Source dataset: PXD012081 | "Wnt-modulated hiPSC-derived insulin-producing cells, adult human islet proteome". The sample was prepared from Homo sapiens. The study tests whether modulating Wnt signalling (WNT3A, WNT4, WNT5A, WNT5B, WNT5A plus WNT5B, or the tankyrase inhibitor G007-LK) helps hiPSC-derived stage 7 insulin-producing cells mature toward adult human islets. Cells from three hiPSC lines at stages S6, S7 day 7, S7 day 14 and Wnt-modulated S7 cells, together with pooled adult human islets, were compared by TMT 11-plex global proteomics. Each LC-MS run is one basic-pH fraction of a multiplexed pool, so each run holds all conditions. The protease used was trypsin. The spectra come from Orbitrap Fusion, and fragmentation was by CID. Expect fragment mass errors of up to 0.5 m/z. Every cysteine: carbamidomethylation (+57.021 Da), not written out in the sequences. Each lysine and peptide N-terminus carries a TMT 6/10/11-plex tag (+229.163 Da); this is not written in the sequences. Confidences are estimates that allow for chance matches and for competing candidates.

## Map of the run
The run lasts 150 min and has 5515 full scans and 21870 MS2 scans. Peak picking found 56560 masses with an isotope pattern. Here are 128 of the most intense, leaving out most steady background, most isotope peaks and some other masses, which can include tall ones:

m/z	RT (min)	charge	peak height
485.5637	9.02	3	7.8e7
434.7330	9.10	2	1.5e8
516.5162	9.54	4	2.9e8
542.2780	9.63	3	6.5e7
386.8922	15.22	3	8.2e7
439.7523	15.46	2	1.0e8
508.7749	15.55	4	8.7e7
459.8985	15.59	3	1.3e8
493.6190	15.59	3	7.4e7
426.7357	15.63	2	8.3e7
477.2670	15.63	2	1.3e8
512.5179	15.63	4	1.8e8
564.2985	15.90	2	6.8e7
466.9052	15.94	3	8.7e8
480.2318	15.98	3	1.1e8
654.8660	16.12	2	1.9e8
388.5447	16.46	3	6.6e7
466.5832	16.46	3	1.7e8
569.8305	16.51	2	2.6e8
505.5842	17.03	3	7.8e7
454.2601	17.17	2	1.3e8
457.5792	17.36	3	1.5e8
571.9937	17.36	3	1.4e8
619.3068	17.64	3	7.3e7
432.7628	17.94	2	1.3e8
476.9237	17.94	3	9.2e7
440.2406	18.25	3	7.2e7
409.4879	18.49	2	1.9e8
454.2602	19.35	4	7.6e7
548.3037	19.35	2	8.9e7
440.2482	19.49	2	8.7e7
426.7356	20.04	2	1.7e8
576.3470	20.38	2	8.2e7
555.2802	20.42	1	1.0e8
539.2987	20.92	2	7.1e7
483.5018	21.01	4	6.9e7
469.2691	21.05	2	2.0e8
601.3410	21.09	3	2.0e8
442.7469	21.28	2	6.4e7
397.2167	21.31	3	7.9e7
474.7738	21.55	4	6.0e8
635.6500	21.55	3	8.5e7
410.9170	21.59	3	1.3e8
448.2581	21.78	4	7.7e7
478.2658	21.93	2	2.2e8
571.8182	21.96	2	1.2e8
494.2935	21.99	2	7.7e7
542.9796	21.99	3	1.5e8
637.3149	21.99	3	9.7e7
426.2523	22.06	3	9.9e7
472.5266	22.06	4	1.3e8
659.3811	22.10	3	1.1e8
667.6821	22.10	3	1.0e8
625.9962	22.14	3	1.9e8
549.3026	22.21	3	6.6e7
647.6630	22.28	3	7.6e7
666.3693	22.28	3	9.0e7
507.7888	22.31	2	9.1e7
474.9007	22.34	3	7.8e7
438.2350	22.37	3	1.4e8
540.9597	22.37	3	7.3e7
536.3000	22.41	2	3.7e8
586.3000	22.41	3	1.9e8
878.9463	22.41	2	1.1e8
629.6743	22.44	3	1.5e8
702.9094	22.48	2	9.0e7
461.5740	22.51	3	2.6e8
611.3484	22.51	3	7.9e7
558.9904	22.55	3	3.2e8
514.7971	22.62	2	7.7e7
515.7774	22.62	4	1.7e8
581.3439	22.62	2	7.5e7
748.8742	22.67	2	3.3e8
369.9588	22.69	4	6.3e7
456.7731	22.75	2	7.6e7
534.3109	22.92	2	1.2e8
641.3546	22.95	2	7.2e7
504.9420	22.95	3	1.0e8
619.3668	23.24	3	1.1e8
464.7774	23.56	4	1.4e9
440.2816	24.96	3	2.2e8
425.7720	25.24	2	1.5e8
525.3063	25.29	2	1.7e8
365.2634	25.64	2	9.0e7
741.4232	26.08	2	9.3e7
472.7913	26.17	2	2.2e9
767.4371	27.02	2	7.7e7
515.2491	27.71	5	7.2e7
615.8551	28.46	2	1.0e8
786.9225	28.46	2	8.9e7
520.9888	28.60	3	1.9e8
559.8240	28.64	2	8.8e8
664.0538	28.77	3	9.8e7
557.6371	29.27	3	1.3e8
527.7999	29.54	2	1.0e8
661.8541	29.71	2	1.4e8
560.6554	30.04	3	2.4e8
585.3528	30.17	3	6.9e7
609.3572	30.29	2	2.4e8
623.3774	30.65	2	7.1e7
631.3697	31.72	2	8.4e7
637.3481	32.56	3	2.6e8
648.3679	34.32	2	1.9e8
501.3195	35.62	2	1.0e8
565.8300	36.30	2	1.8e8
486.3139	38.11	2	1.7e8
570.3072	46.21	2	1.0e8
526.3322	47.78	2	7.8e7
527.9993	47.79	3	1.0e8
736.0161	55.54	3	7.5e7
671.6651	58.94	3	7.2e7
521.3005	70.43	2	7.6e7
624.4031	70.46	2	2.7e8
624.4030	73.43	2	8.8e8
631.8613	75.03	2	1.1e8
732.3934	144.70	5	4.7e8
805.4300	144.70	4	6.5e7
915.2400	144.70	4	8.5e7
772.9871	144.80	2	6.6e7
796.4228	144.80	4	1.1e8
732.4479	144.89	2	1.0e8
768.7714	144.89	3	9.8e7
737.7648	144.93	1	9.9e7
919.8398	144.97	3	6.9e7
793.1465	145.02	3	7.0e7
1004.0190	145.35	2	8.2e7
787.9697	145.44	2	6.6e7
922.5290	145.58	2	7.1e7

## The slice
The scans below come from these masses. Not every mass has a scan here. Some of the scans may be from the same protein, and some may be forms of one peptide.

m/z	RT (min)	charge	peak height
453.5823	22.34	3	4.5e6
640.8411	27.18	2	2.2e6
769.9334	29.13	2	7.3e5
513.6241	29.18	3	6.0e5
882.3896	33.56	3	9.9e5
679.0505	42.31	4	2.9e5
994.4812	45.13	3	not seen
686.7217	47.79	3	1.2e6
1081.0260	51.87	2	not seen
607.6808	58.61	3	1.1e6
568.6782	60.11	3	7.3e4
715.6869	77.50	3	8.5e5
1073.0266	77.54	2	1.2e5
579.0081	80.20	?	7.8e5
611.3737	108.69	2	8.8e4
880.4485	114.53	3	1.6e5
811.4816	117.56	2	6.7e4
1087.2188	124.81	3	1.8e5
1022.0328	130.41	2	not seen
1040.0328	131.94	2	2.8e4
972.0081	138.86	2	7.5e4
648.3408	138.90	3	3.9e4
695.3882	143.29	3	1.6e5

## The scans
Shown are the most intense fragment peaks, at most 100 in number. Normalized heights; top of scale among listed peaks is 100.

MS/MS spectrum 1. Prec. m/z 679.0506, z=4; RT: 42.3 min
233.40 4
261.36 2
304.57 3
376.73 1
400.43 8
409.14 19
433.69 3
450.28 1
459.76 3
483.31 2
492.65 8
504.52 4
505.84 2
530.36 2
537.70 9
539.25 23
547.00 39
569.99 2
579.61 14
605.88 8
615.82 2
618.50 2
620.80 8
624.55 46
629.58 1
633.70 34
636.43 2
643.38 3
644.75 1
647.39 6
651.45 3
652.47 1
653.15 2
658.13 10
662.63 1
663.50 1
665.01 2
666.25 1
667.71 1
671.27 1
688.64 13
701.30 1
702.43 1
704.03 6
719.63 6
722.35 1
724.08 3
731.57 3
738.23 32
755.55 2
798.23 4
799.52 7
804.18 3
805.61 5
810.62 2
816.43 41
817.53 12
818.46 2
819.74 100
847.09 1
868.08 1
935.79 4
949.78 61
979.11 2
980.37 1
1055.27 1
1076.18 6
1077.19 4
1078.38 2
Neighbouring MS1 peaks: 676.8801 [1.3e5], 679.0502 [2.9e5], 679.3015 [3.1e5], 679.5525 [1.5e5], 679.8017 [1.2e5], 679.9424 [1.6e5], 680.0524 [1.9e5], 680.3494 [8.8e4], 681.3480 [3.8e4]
Candidates: {"ICDCYHCHVYPYPNTAEER": "99%"}
Source protein: V-type proton ATPase 116 kDa subunit a 2 (ATP6V0A2, Q9Y487)
Assigned peaks:
816.43: y7
409.14: y7++
539.25: y9++
618.50: b3
688.64: b8++
819.74: b10++
547.00: b10+++
949.78: b12++
633.70: b12+++
492.65: y12+++ or b9+++
738.23: b9++ or y12++
817.53: y7 isotope

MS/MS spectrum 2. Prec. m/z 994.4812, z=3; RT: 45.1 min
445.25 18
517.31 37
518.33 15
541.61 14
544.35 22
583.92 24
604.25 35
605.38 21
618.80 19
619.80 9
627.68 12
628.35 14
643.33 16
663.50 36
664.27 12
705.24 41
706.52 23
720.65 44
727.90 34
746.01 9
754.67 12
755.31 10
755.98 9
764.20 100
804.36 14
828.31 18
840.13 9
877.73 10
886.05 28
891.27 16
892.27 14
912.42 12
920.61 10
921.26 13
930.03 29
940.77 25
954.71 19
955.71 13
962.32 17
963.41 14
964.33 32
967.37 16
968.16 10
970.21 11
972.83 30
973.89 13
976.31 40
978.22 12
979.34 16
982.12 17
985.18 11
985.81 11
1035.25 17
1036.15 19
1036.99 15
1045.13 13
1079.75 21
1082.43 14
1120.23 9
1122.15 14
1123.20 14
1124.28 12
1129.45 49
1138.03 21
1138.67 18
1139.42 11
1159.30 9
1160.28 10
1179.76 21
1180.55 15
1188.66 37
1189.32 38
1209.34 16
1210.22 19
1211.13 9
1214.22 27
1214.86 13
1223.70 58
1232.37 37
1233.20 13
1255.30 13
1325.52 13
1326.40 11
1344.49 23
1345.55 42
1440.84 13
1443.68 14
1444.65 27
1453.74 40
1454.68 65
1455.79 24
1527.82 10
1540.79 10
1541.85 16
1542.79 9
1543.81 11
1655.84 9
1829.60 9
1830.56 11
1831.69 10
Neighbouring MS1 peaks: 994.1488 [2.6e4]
Candidates: {"SHSAGGLQDTAANSPFSSGSSVTSPSGTR with an M+2 precursor": "90%", "SHSAGGLQDTAAN(deam)SPFSSGSSVTSPSGTR with an M+1 precursor": "10%"}
Deamidation and a 13C precursor both add about 1 Da.
Source protein: Neuron navigator 2 (NAV2, Q8IVL1)
Assigned peaks (best match):
517.31: y5
604.25: y6
705.24: y7
804.36: y8
891.27: y9
1453.74: y15
1540.79: y16
967.37: b8
1082.43: b9
1325.52: b12
663.50: b12++
720.65: b13++
764.20: b14++
886.05: b16++
972.83: b18++
1045.13: b20++
1138.03: b22++
1188.66: b23++
1232.37: b24++
920.61: b17-H2O++
1036.15: b20-H2O++
518.33: y5 isotope
1326.40: b12 isotope

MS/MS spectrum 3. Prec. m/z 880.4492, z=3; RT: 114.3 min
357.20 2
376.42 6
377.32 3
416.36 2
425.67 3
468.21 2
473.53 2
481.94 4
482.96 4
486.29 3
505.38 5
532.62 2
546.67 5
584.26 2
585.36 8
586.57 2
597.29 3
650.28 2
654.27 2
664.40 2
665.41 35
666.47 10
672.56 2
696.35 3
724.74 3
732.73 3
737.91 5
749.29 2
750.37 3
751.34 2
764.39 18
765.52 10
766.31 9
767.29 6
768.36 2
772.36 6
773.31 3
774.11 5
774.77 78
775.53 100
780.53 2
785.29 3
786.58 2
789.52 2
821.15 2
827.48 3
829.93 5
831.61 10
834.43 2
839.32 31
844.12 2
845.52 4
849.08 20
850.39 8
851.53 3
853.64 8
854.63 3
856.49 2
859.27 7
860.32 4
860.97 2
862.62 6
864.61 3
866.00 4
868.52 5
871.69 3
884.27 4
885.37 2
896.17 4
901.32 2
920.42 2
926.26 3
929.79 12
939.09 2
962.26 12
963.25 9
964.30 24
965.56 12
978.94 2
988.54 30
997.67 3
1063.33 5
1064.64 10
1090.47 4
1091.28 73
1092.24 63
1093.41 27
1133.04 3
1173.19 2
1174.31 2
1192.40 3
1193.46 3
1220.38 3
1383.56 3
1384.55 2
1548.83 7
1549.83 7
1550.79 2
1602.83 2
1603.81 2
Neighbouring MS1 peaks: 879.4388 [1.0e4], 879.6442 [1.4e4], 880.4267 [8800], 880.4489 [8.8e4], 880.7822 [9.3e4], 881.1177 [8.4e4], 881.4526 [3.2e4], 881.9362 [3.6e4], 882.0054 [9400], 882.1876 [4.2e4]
Candidates: {"M(ox)TANSVLEPGN(deam)SEVSLVCEK": "65%", "M(ox)TAN(deam)SVLEPGNSEVSLVCEK": "5%"}
Same sequence; the site is what is uncertain.
Source protein: RNA-binding protein RO60 (RO60, P10155), if the peptide is right
Assigned peaks (best match):
665.41: y3
764.39: y4
964.30: y6
1192.40: y8
774.77: y12++
839.32: y13++
849.08: b6
962.26: b7
1091.28: b8
859.27: y5-H2O
929.79: b16-H2O++ or b16-NH3++
666.47: y3 isotope
765.52: y4 isotope
963.25: b7 isotope
1092.24: b8 isotope
1193.46: y8 isotope

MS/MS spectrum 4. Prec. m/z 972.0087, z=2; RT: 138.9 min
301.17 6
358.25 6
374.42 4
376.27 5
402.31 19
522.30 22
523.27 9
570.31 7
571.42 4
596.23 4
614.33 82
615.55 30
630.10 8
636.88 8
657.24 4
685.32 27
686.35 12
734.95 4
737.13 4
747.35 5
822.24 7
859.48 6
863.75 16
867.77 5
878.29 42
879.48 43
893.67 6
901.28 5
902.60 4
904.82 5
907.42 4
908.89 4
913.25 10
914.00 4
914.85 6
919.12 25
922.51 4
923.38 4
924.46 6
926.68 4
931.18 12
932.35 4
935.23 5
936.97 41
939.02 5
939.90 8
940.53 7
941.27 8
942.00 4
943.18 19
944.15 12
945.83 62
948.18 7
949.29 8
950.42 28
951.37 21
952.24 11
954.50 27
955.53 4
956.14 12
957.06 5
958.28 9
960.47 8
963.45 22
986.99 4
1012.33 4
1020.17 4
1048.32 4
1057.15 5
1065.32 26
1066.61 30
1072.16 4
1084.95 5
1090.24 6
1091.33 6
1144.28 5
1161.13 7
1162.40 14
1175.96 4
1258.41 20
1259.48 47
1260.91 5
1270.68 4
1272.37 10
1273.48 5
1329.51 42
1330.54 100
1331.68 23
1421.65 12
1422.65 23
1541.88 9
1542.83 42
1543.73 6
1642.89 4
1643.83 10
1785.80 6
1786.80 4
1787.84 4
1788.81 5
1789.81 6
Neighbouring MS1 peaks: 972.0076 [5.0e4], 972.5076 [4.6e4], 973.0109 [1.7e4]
Candidates: {"ATPDAPPADLQDFLSR": "99%"}
Source protein: DnaJ homolog subfamily C member 14 (DNAJC14, Q6Y2X3)
Assigned peaks:
522.30: y4
878.29: y7
1258.41: y11
1329.51: y12
1541.88: y14
1642.89: y15
301.17: b1
402.31: b2
614.33: b4
685.32: b5
879.48: b7
950.42: b8
1065.32: b9
1421.65: b12
358.25: y3-NH3
747.35: y6-H2O
596.23: b4-H2O
657.24: a5
922.51: a8
523.27: y4 isotope
686.35: b5 isotope
951.37: b8 isotope

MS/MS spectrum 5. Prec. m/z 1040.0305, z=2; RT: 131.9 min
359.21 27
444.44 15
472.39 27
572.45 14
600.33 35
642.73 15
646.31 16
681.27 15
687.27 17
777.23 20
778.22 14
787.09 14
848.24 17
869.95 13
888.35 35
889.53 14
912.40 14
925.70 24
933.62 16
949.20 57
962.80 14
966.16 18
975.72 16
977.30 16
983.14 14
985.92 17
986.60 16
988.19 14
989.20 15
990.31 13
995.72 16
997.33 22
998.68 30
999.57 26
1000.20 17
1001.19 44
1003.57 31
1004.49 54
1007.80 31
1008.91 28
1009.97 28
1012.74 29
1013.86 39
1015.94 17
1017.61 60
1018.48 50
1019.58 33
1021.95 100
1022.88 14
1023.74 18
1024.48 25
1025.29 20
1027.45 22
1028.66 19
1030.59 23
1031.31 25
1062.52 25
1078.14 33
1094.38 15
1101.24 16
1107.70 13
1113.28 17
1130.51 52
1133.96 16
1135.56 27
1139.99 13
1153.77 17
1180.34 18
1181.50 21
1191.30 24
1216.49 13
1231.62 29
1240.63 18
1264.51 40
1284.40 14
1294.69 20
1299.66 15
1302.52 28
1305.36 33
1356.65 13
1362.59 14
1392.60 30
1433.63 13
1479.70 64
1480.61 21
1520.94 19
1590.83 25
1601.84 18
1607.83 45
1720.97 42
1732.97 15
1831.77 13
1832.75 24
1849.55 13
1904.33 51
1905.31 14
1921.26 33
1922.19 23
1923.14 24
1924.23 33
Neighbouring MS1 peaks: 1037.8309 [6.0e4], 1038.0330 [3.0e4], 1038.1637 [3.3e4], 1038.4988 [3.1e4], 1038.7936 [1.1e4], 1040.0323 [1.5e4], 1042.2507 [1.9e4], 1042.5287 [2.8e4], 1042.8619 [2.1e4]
Candidates: {"EIQSSNLETAMSVIGDR": "99%"}
Source protein: Huntingtin-interacting protein K (HYPK, Q9NX55)
Assigned peaks:
646.31: y6
777.23: y7
848.24: y8
949.20: y9
1078.14: y10
1305.36: y12
1392.60: y13
1479.70: y14
1607.83: y15
1720.97: y16
359.21: b1
472.39: b2
600.33: b3
687.27: b4
888.35: b6
1001.19: b7
1130.51: b8
1231.62: b9
1302.52: b10
1433.63: b11
1732.97: b14
1601.84: b13-H2O
572.45: a3
889.53: b6 isotope
1480.61: y14 isotope

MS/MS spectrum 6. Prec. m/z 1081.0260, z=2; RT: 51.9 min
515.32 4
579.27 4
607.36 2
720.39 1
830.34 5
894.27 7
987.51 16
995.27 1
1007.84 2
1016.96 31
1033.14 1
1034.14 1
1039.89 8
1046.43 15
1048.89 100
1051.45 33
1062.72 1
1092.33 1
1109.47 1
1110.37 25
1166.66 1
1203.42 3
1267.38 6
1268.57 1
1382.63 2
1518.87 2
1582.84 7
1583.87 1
Candidates: {"M(ox)SDSLDTDPSM(ox)LGSSK": "90%"}
Source protein: Ras-related protein Rab-3B (RAB3B, P20337)
Assigned peaks:
607.36: y4
720.39: y5
1051.45: y8
1267.38: y10
1582.84: y13
579.27: b3
894.27: b6
1110.37: b8
1268.57: y10 isotope
1583.87: y13 isotope

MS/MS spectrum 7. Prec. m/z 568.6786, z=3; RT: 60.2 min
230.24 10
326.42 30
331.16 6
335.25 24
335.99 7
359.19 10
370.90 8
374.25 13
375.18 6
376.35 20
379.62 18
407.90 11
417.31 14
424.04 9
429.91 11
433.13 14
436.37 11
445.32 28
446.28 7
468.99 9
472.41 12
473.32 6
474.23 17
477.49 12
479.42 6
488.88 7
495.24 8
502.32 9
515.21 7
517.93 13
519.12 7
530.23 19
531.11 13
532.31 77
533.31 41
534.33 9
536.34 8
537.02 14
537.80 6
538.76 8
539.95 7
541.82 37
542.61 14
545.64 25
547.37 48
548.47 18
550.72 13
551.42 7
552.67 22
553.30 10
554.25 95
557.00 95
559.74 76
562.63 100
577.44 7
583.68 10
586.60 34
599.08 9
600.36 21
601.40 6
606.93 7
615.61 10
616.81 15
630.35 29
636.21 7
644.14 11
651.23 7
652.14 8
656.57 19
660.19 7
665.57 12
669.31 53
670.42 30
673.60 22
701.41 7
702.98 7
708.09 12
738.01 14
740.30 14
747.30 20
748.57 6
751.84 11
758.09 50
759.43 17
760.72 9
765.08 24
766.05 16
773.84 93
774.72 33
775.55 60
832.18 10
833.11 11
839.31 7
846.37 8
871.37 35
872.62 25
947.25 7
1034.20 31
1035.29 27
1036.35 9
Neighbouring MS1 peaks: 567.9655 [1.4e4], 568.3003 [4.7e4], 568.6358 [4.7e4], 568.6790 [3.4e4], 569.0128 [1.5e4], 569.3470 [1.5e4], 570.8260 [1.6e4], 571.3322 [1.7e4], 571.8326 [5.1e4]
Candidates: {"ELQFVTPQKR": "99%"}
Source protein: Protein WWC2 (WWC2, Q6AWC2)
Assigned peaks:
532.31: y2
429.91: y5++
479.42: y6++
616.81: y8++
673.60: y9++
359.19: b1
472.41: b2
600.36: b3
747.30: b4
846.37: b5
424.04: b5++
474.23: b6++
586.60: b8++
562.63: precursor-H2O+++
601.40: b3 isotope

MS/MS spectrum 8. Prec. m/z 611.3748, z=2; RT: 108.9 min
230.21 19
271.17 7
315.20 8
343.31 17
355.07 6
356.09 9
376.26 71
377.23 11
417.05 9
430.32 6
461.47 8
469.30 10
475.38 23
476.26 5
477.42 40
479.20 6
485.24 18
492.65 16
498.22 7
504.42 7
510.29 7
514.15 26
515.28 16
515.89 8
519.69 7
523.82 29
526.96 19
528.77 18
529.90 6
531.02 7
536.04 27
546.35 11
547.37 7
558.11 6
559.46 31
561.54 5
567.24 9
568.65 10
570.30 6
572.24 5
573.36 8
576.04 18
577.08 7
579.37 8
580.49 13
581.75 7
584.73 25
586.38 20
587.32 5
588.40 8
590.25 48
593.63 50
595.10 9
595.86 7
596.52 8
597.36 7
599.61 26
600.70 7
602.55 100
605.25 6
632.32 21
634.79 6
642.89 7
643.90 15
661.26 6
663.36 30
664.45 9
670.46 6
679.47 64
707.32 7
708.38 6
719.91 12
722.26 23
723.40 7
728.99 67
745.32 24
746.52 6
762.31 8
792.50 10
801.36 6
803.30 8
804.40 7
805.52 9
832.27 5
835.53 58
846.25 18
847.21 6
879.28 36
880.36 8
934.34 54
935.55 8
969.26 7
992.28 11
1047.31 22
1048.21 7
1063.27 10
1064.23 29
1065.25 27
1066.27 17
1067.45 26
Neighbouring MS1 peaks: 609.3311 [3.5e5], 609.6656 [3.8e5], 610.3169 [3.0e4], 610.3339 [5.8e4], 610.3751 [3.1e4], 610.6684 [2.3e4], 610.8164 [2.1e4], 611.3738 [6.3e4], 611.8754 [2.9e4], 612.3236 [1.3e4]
Candidates: {"LSEYIVLR": "99%"}
Source protein: Neuron navigator 2 (NAV2, Q8IVL1)
Assigned peaks:
663.36: y5
792.50: y6
879.28: y7
343.31: b1
430.32: b2
559.46: b3
722.26: b4
835.53: b5
934.34: b6
315.20: a1
602.55: precursor-H2O++
664.45: y5 isotope
723.40: b4 isotope
880.36: y7 isotope

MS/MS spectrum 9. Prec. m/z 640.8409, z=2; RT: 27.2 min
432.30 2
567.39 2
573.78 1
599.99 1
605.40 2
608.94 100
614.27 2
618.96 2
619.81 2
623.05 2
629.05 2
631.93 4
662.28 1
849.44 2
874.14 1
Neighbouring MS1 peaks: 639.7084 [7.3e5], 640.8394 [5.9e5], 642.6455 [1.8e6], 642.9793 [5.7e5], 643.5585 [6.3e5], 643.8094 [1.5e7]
Candidates: {"LM(ox)ETEISGR": "90%"}
Source protein: Neuron navigator 2 (NAV2, Q8IVL1)
Assigned peaks:
631.93: precursor-H2O++

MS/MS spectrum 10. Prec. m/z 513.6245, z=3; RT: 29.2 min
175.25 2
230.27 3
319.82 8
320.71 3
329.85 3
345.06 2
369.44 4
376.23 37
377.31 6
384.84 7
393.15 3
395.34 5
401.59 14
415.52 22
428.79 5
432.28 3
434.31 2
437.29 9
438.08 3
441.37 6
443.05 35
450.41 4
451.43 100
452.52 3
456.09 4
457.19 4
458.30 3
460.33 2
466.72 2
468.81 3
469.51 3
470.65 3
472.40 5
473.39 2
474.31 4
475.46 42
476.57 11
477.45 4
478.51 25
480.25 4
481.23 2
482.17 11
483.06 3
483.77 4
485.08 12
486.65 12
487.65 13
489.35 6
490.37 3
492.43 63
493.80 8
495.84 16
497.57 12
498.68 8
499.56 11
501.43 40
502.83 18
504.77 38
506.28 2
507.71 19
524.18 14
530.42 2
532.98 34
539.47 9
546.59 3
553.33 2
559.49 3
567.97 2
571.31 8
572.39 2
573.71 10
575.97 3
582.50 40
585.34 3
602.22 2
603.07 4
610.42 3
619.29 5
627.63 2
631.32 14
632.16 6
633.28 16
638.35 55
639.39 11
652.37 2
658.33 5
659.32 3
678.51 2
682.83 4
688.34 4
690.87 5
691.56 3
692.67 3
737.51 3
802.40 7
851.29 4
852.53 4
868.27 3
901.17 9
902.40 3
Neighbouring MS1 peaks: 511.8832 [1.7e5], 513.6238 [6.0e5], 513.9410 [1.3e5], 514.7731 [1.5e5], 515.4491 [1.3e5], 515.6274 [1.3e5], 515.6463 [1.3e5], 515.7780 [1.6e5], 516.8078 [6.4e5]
Candidates: {"N(deam)SAQGNVYVK": "98%"}
Source protein: RNA-binding protein 39 (RBM39, Q14498)
Assigned peaks:
376.23: y1
475.46: y2
638.35: y3
737.51: y4
432.28: b2
631.32: b4
688.34: b5
802.40: b6
401.59: b6++
451.43: b7++
532.98: b8++
582.50: b9++
524.18: b8-H2O++ or b8-NH3++
573.71: b9-H2O++ or b9-NH3++
507.71: precursor-H2O+++
377.31: y1 isotope
476.57: y2 isotope
632.16: b4 isotope
639.39: y3 isotope

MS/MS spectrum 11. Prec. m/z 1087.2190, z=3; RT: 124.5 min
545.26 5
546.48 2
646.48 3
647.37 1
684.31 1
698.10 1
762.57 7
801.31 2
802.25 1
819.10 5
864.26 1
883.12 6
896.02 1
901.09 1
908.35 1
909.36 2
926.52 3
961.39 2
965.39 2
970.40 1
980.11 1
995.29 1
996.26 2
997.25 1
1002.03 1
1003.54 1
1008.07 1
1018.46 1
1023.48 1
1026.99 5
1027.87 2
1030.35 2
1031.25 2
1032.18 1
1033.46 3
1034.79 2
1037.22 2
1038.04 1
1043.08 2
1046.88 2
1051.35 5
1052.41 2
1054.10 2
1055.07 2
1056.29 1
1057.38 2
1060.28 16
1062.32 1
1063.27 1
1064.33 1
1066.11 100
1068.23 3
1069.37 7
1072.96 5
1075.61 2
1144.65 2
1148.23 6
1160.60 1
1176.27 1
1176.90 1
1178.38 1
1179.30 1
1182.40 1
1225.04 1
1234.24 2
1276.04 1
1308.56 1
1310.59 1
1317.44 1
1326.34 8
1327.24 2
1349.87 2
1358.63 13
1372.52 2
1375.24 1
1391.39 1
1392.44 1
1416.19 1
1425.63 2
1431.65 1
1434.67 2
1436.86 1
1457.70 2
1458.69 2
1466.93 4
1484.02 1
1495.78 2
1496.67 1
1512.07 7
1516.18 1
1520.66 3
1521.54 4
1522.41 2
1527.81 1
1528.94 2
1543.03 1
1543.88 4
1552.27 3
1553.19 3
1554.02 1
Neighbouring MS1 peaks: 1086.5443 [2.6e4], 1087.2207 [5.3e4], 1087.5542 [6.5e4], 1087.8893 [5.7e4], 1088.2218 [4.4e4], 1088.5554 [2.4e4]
Candidates: {"VTDYAEEKEIQSSNLETAM(ox)SVIGDR": "99%"}
Source protein: Huntingtin-interacting protein K (HYPK, Q9NX55)
Assigned peaks:
646.48: y6
1358.63: y22++
545.26: b3
762.57: b9++
819.10: b10++
883.12: b11++
926.52: b12++
1026.99: b14++
1148.23: b16++
647.37: y6 isotope

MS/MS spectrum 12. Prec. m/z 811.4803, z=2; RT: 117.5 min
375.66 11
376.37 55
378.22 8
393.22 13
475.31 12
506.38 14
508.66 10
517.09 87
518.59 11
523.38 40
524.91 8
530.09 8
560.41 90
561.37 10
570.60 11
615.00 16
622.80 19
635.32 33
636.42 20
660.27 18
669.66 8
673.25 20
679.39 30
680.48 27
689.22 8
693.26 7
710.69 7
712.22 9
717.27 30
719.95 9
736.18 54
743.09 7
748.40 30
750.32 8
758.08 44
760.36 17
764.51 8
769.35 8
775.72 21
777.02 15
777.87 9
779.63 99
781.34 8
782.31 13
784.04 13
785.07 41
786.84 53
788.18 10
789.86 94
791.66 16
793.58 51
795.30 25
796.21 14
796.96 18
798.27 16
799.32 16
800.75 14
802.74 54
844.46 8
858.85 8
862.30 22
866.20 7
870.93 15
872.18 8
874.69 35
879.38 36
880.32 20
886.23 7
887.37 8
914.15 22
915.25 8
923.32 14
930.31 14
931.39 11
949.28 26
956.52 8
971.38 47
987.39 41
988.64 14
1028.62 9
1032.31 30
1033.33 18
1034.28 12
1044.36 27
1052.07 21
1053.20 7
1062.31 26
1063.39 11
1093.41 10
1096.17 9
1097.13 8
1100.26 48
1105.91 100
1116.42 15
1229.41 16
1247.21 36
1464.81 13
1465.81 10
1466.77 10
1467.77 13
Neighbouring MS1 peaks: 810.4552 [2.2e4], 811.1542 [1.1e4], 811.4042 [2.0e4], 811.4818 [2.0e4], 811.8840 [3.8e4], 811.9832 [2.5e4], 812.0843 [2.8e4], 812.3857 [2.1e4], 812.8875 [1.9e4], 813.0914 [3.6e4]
Candidates: {"YLELNSLPSK": "99%"}
Source protein: Spatacsin (SPG11, Q96JI7)
Assigned peaks:
376.37: y1
560.41: y3
673.25: y4
760.36: y5
874.69: y6
987.39: y7
393.22: b1
506.38: b2
635.32: b3
748.40: b4
862.30: b5
844.46: b5-H2O
802.74: precursor-H2O++
561.37: y3 isotope

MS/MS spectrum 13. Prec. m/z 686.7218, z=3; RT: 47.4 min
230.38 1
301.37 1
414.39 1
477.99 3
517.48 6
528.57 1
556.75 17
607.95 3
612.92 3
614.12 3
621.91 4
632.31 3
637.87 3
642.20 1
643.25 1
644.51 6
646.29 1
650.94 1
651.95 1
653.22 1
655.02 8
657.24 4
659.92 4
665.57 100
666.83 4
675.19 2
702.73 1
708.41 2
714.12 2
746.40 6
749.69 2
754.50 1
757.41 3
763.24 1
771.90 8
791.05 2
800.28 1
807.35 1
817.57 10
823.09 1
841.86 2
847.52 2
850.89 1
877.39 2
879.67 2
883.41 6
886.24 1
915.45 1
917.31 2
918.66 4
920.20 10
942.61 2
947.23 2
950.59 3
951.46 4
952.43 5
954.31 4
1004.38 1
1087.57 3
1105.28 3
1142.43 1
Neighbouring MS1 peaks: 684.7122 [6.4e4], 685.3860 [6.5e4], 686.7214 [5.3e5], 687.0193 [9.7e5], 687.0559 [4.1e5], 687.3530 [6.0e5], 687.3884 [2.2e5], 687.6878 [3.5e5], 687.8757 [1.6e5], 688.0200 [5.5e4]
Candidates: {"ALM(ox)AAEDKYSQK": "90%"}
Source protein: Isoform 3 of Tropomyosin alpha-1 chain (TPM1, P09493-3) (or a close relative)
Assigned peaks:
556.75: y5++
714.12: y8++
749.69: y9++
632.31: b4
841.86: b11++

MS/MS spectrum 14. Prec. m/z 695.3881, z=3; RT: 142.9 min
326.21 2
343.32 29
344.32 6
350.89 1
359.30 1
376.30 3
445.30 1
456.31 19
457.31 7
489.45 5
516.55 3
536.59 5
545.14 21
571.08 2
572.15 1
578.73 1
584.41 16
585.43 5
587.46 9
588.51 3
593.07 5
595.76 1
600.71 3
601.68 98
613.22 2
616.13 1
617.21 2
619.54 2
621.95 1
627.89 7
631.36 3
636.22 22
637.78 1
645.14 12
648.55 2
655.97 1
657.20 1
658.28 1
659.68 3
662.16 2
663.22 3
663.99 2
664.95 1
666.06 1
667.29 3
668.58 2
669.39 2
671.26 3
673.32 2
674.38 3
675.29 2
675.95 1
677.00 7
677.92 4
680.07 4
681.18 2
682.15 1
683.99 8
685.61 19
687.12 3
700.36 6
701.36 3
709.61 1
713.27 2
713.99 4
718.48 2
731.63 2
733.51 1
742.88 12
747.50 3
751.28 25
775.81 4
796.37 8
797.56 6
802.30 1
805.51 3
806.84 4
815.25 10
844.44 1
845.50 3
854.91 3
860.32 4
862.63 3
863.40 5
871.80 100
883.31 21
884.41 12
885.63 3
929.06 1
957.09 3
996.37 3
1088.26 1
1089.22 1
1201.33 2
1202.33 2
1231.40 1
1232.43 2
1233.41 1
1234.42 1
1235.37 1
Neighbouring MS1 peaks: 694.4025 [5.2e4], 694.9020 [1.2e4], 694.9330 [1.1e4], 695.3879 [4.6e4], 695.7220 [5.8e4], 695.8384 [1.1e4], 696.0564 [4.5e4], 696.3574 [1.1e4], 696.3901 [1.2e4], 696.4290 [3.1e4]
Candidates: {"GSAAALCNNLSVLQLPAR": "99%"}
Source protein: WD repeat-containing protein 54 (WDR54, Q9H977)
Assigned peaks:
343.32: y3
456.31: y4
584.41: y5
796.37: y7
883.31: y8
587.46: b5
700.36: b6
860.32: b7
545.14: b9++
601.68: b10++
645.14: b11++
751.28: b13++
815.25: b14++
871.80: b15++
326.21: y3-NH3
683.99: y12-H2O++
685.61: b12-H2O++
457.31: y4 isotope
585.43: y5 isotope
588.51: b5 isotope
701.36: b6 isotope
884.41: y8 isotope

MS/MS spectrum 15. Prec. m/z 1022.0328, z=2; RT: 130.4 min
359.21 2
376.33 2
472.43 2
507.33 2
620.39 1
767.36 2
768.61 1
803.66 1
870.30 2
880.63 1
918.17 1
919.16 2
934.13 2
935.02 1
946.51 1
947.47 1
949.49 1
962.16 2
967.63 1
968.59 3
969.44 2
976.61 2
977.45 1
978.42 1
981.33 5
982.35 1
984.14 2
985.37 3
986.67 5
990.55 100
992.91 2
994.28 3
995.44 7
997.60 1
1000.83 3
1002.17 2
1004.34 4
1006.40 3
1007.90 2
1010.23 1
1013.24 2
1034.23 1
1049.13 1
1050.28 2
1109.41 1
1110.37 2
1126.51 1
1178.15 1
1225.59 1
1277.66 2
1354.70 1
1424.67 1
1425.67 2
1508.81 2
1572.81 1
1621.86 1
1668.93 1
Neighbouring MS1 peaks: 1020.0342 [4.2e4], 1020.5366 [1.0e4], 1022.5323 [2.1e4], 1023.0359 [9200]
Candidates: {"EIM(ox)AEDDQVFLMK": "90%"}
Source protein: Cytoplasmic dynein 1 light intermediate chain 1 (DYNC1LI1, Q9Y6G9)
Assigned peaks: no assignments

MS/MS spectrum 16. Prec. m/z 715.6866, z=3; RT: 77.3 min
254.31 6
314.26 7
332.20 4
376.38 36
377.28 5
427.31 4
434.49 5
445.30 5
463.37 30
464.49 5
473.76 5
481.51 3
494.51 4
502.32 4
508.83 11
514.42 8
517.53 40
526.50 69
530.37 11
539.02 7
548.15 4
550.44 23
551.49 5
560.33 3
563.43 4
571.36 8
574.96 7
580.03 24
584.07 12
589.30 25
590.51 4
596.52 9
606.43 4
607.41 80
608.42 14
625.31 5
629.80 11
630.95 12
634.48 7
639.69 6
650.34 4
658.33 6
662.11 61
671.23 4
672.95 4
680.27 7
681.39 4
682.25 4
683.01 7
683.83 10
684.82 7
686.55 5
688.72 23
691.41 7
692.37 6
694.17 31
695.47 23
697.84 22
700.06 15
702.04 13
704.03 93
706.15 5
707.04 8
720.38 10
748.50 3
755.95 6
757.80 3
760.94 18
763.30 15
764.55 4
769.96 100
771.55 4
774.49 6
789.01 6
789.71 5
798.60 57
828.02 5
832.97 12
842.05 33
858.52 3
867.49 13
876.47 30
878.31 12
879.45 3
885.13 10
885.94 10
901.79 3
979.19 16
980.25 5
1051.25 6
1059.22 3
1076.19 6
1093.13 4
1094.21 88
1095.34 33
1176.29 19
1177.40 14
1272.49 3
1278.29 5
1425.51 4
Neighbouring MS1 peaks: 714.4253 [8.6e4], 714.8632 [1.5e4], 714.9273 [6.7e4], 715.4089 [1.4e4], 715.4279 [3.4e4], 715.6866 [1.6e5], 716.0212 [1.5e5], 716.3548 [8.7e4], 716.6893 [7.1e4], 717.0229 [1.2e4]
Relative to scan 6, the neutral mass is about 16.00 Da lighter. The peaks in common include that scan's y4 and y5. Moved by the same mass: that scan's b3 to 563.43, b6 to 878.31.
Candidates: {"MSDSLDTDPSM(ox)LGSSK": "99%"}
Source protein: Ras-related protein Rab-3B (RAB3B, P20337)
Assigned peaks:
376.38: y1
463.37: y2
550.44: y3
607.41: y4
720.38: y5
867.49: y6
526.50: y8++
584.07: y9++
634.48: y10++
748.50: y12++
563.43: b3
650.34: b4
763.30: b5
878.31: b6
596.52: b9++
1425.51: b11
769.96: b12++
798.60: b13++
842.05: b14++
445.30: y2-H2O
589.30: y4-H2O
517.53: y8-H2O++
630.95: b10-H2O++
760.94: b12-H2O++
832.97: b14-H2O++
876.47: b15-H2O++
377.28: y1 isotope
464.49: y2 isotope
551.49: y3 isotope
608.42: y4 isotope
879.45: b6 isotope

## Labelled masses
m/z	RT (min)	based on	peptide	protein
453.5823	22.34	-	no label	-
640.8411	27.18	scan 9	LM(ox)ETEISGR	NAV2
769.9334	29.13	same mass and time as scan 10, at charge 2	N(deam)SAQGNVYVK	RBM39
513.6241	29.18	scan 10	N(deam)SAQGNVYVK	RBM39
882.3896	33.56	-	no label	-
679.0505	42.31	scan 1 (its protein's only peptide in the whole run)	ICDCYHCHVYPYPNTAEER	ATP6V0A2 (rests on one peptide)
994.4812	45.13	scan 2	SHSAGGLQDTAANSPFSSGSSVTSPSGTR with an M+2 precursor	NAV2
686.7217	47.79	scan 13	ALM(ox)AAEDKYSQK	TPM1 (or a close relative)
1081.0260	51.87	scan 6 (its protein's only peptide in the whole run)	M(ox)SDSLDTDPSM(ox)LGSSK	RAB3B (rests on one peptide)
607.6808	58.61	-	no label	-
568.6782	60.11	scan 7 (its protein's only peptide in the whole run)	ELQFVTPQKR	WWC2 (rests on one peptide)
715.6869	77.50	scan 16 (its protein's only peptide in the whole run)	MSDSLDTDPSM(ox)LGSSK	RAB3B (rests on one peptide)
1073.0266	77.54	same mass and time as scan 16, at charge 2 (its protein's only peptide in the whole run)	MSDSLDTDPSM(ox)LGSSK	RAB3B (rests on one peptide)
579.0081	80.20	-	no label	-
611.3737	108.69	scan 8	LSEYIVLR	NAV2
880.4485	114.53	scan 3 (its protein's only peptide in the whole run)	M(ox)TANSVLEPGN(deam)SEVSLVCEK (uncertain)	RO60, if the peptide is right (rests on one peptide)
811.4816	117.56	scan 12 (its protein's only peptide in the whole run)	YLELNSLPSK	SPG11 (rests on one peptide)
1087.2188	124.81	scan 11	VTDYAEEKEIQSSNLETAM(ox)SVIGDR	HYPK
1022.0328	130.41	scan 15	EIM(ox)AEDDQVFLMK	DYNC1LI1
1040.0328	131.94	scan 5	EIQSSNLETAMSVIGDR	HYPK
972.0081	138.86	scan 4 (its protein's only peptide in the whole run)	ATPDAPPADLQDFLSR	DNAJC14 (rests on one peptide)
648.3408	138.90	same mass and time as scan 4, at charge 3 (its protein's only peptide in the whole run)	ATPDAPPADLQDFLSR	DNAJC14 (rests on one peptide)
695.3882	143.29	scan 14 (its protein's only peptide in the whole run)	GSAAALCNNLSVLQLPAR	WDR54 (rests on one peptide)

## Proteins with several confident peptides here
- Scans 2, 8 and 9: 3 peptides of Neuron navigator 2 (NAV2, Q8IVL1). These scans cover residues 1536-1564, 2170-2177 and 2297-2305 of its 2488 residues.
- Scans 5 and 11: 2 peptides of Huntingtin-interacting protein K (HYPK, Q9NX55). These scans cover residues 38-62 of its 121 residues.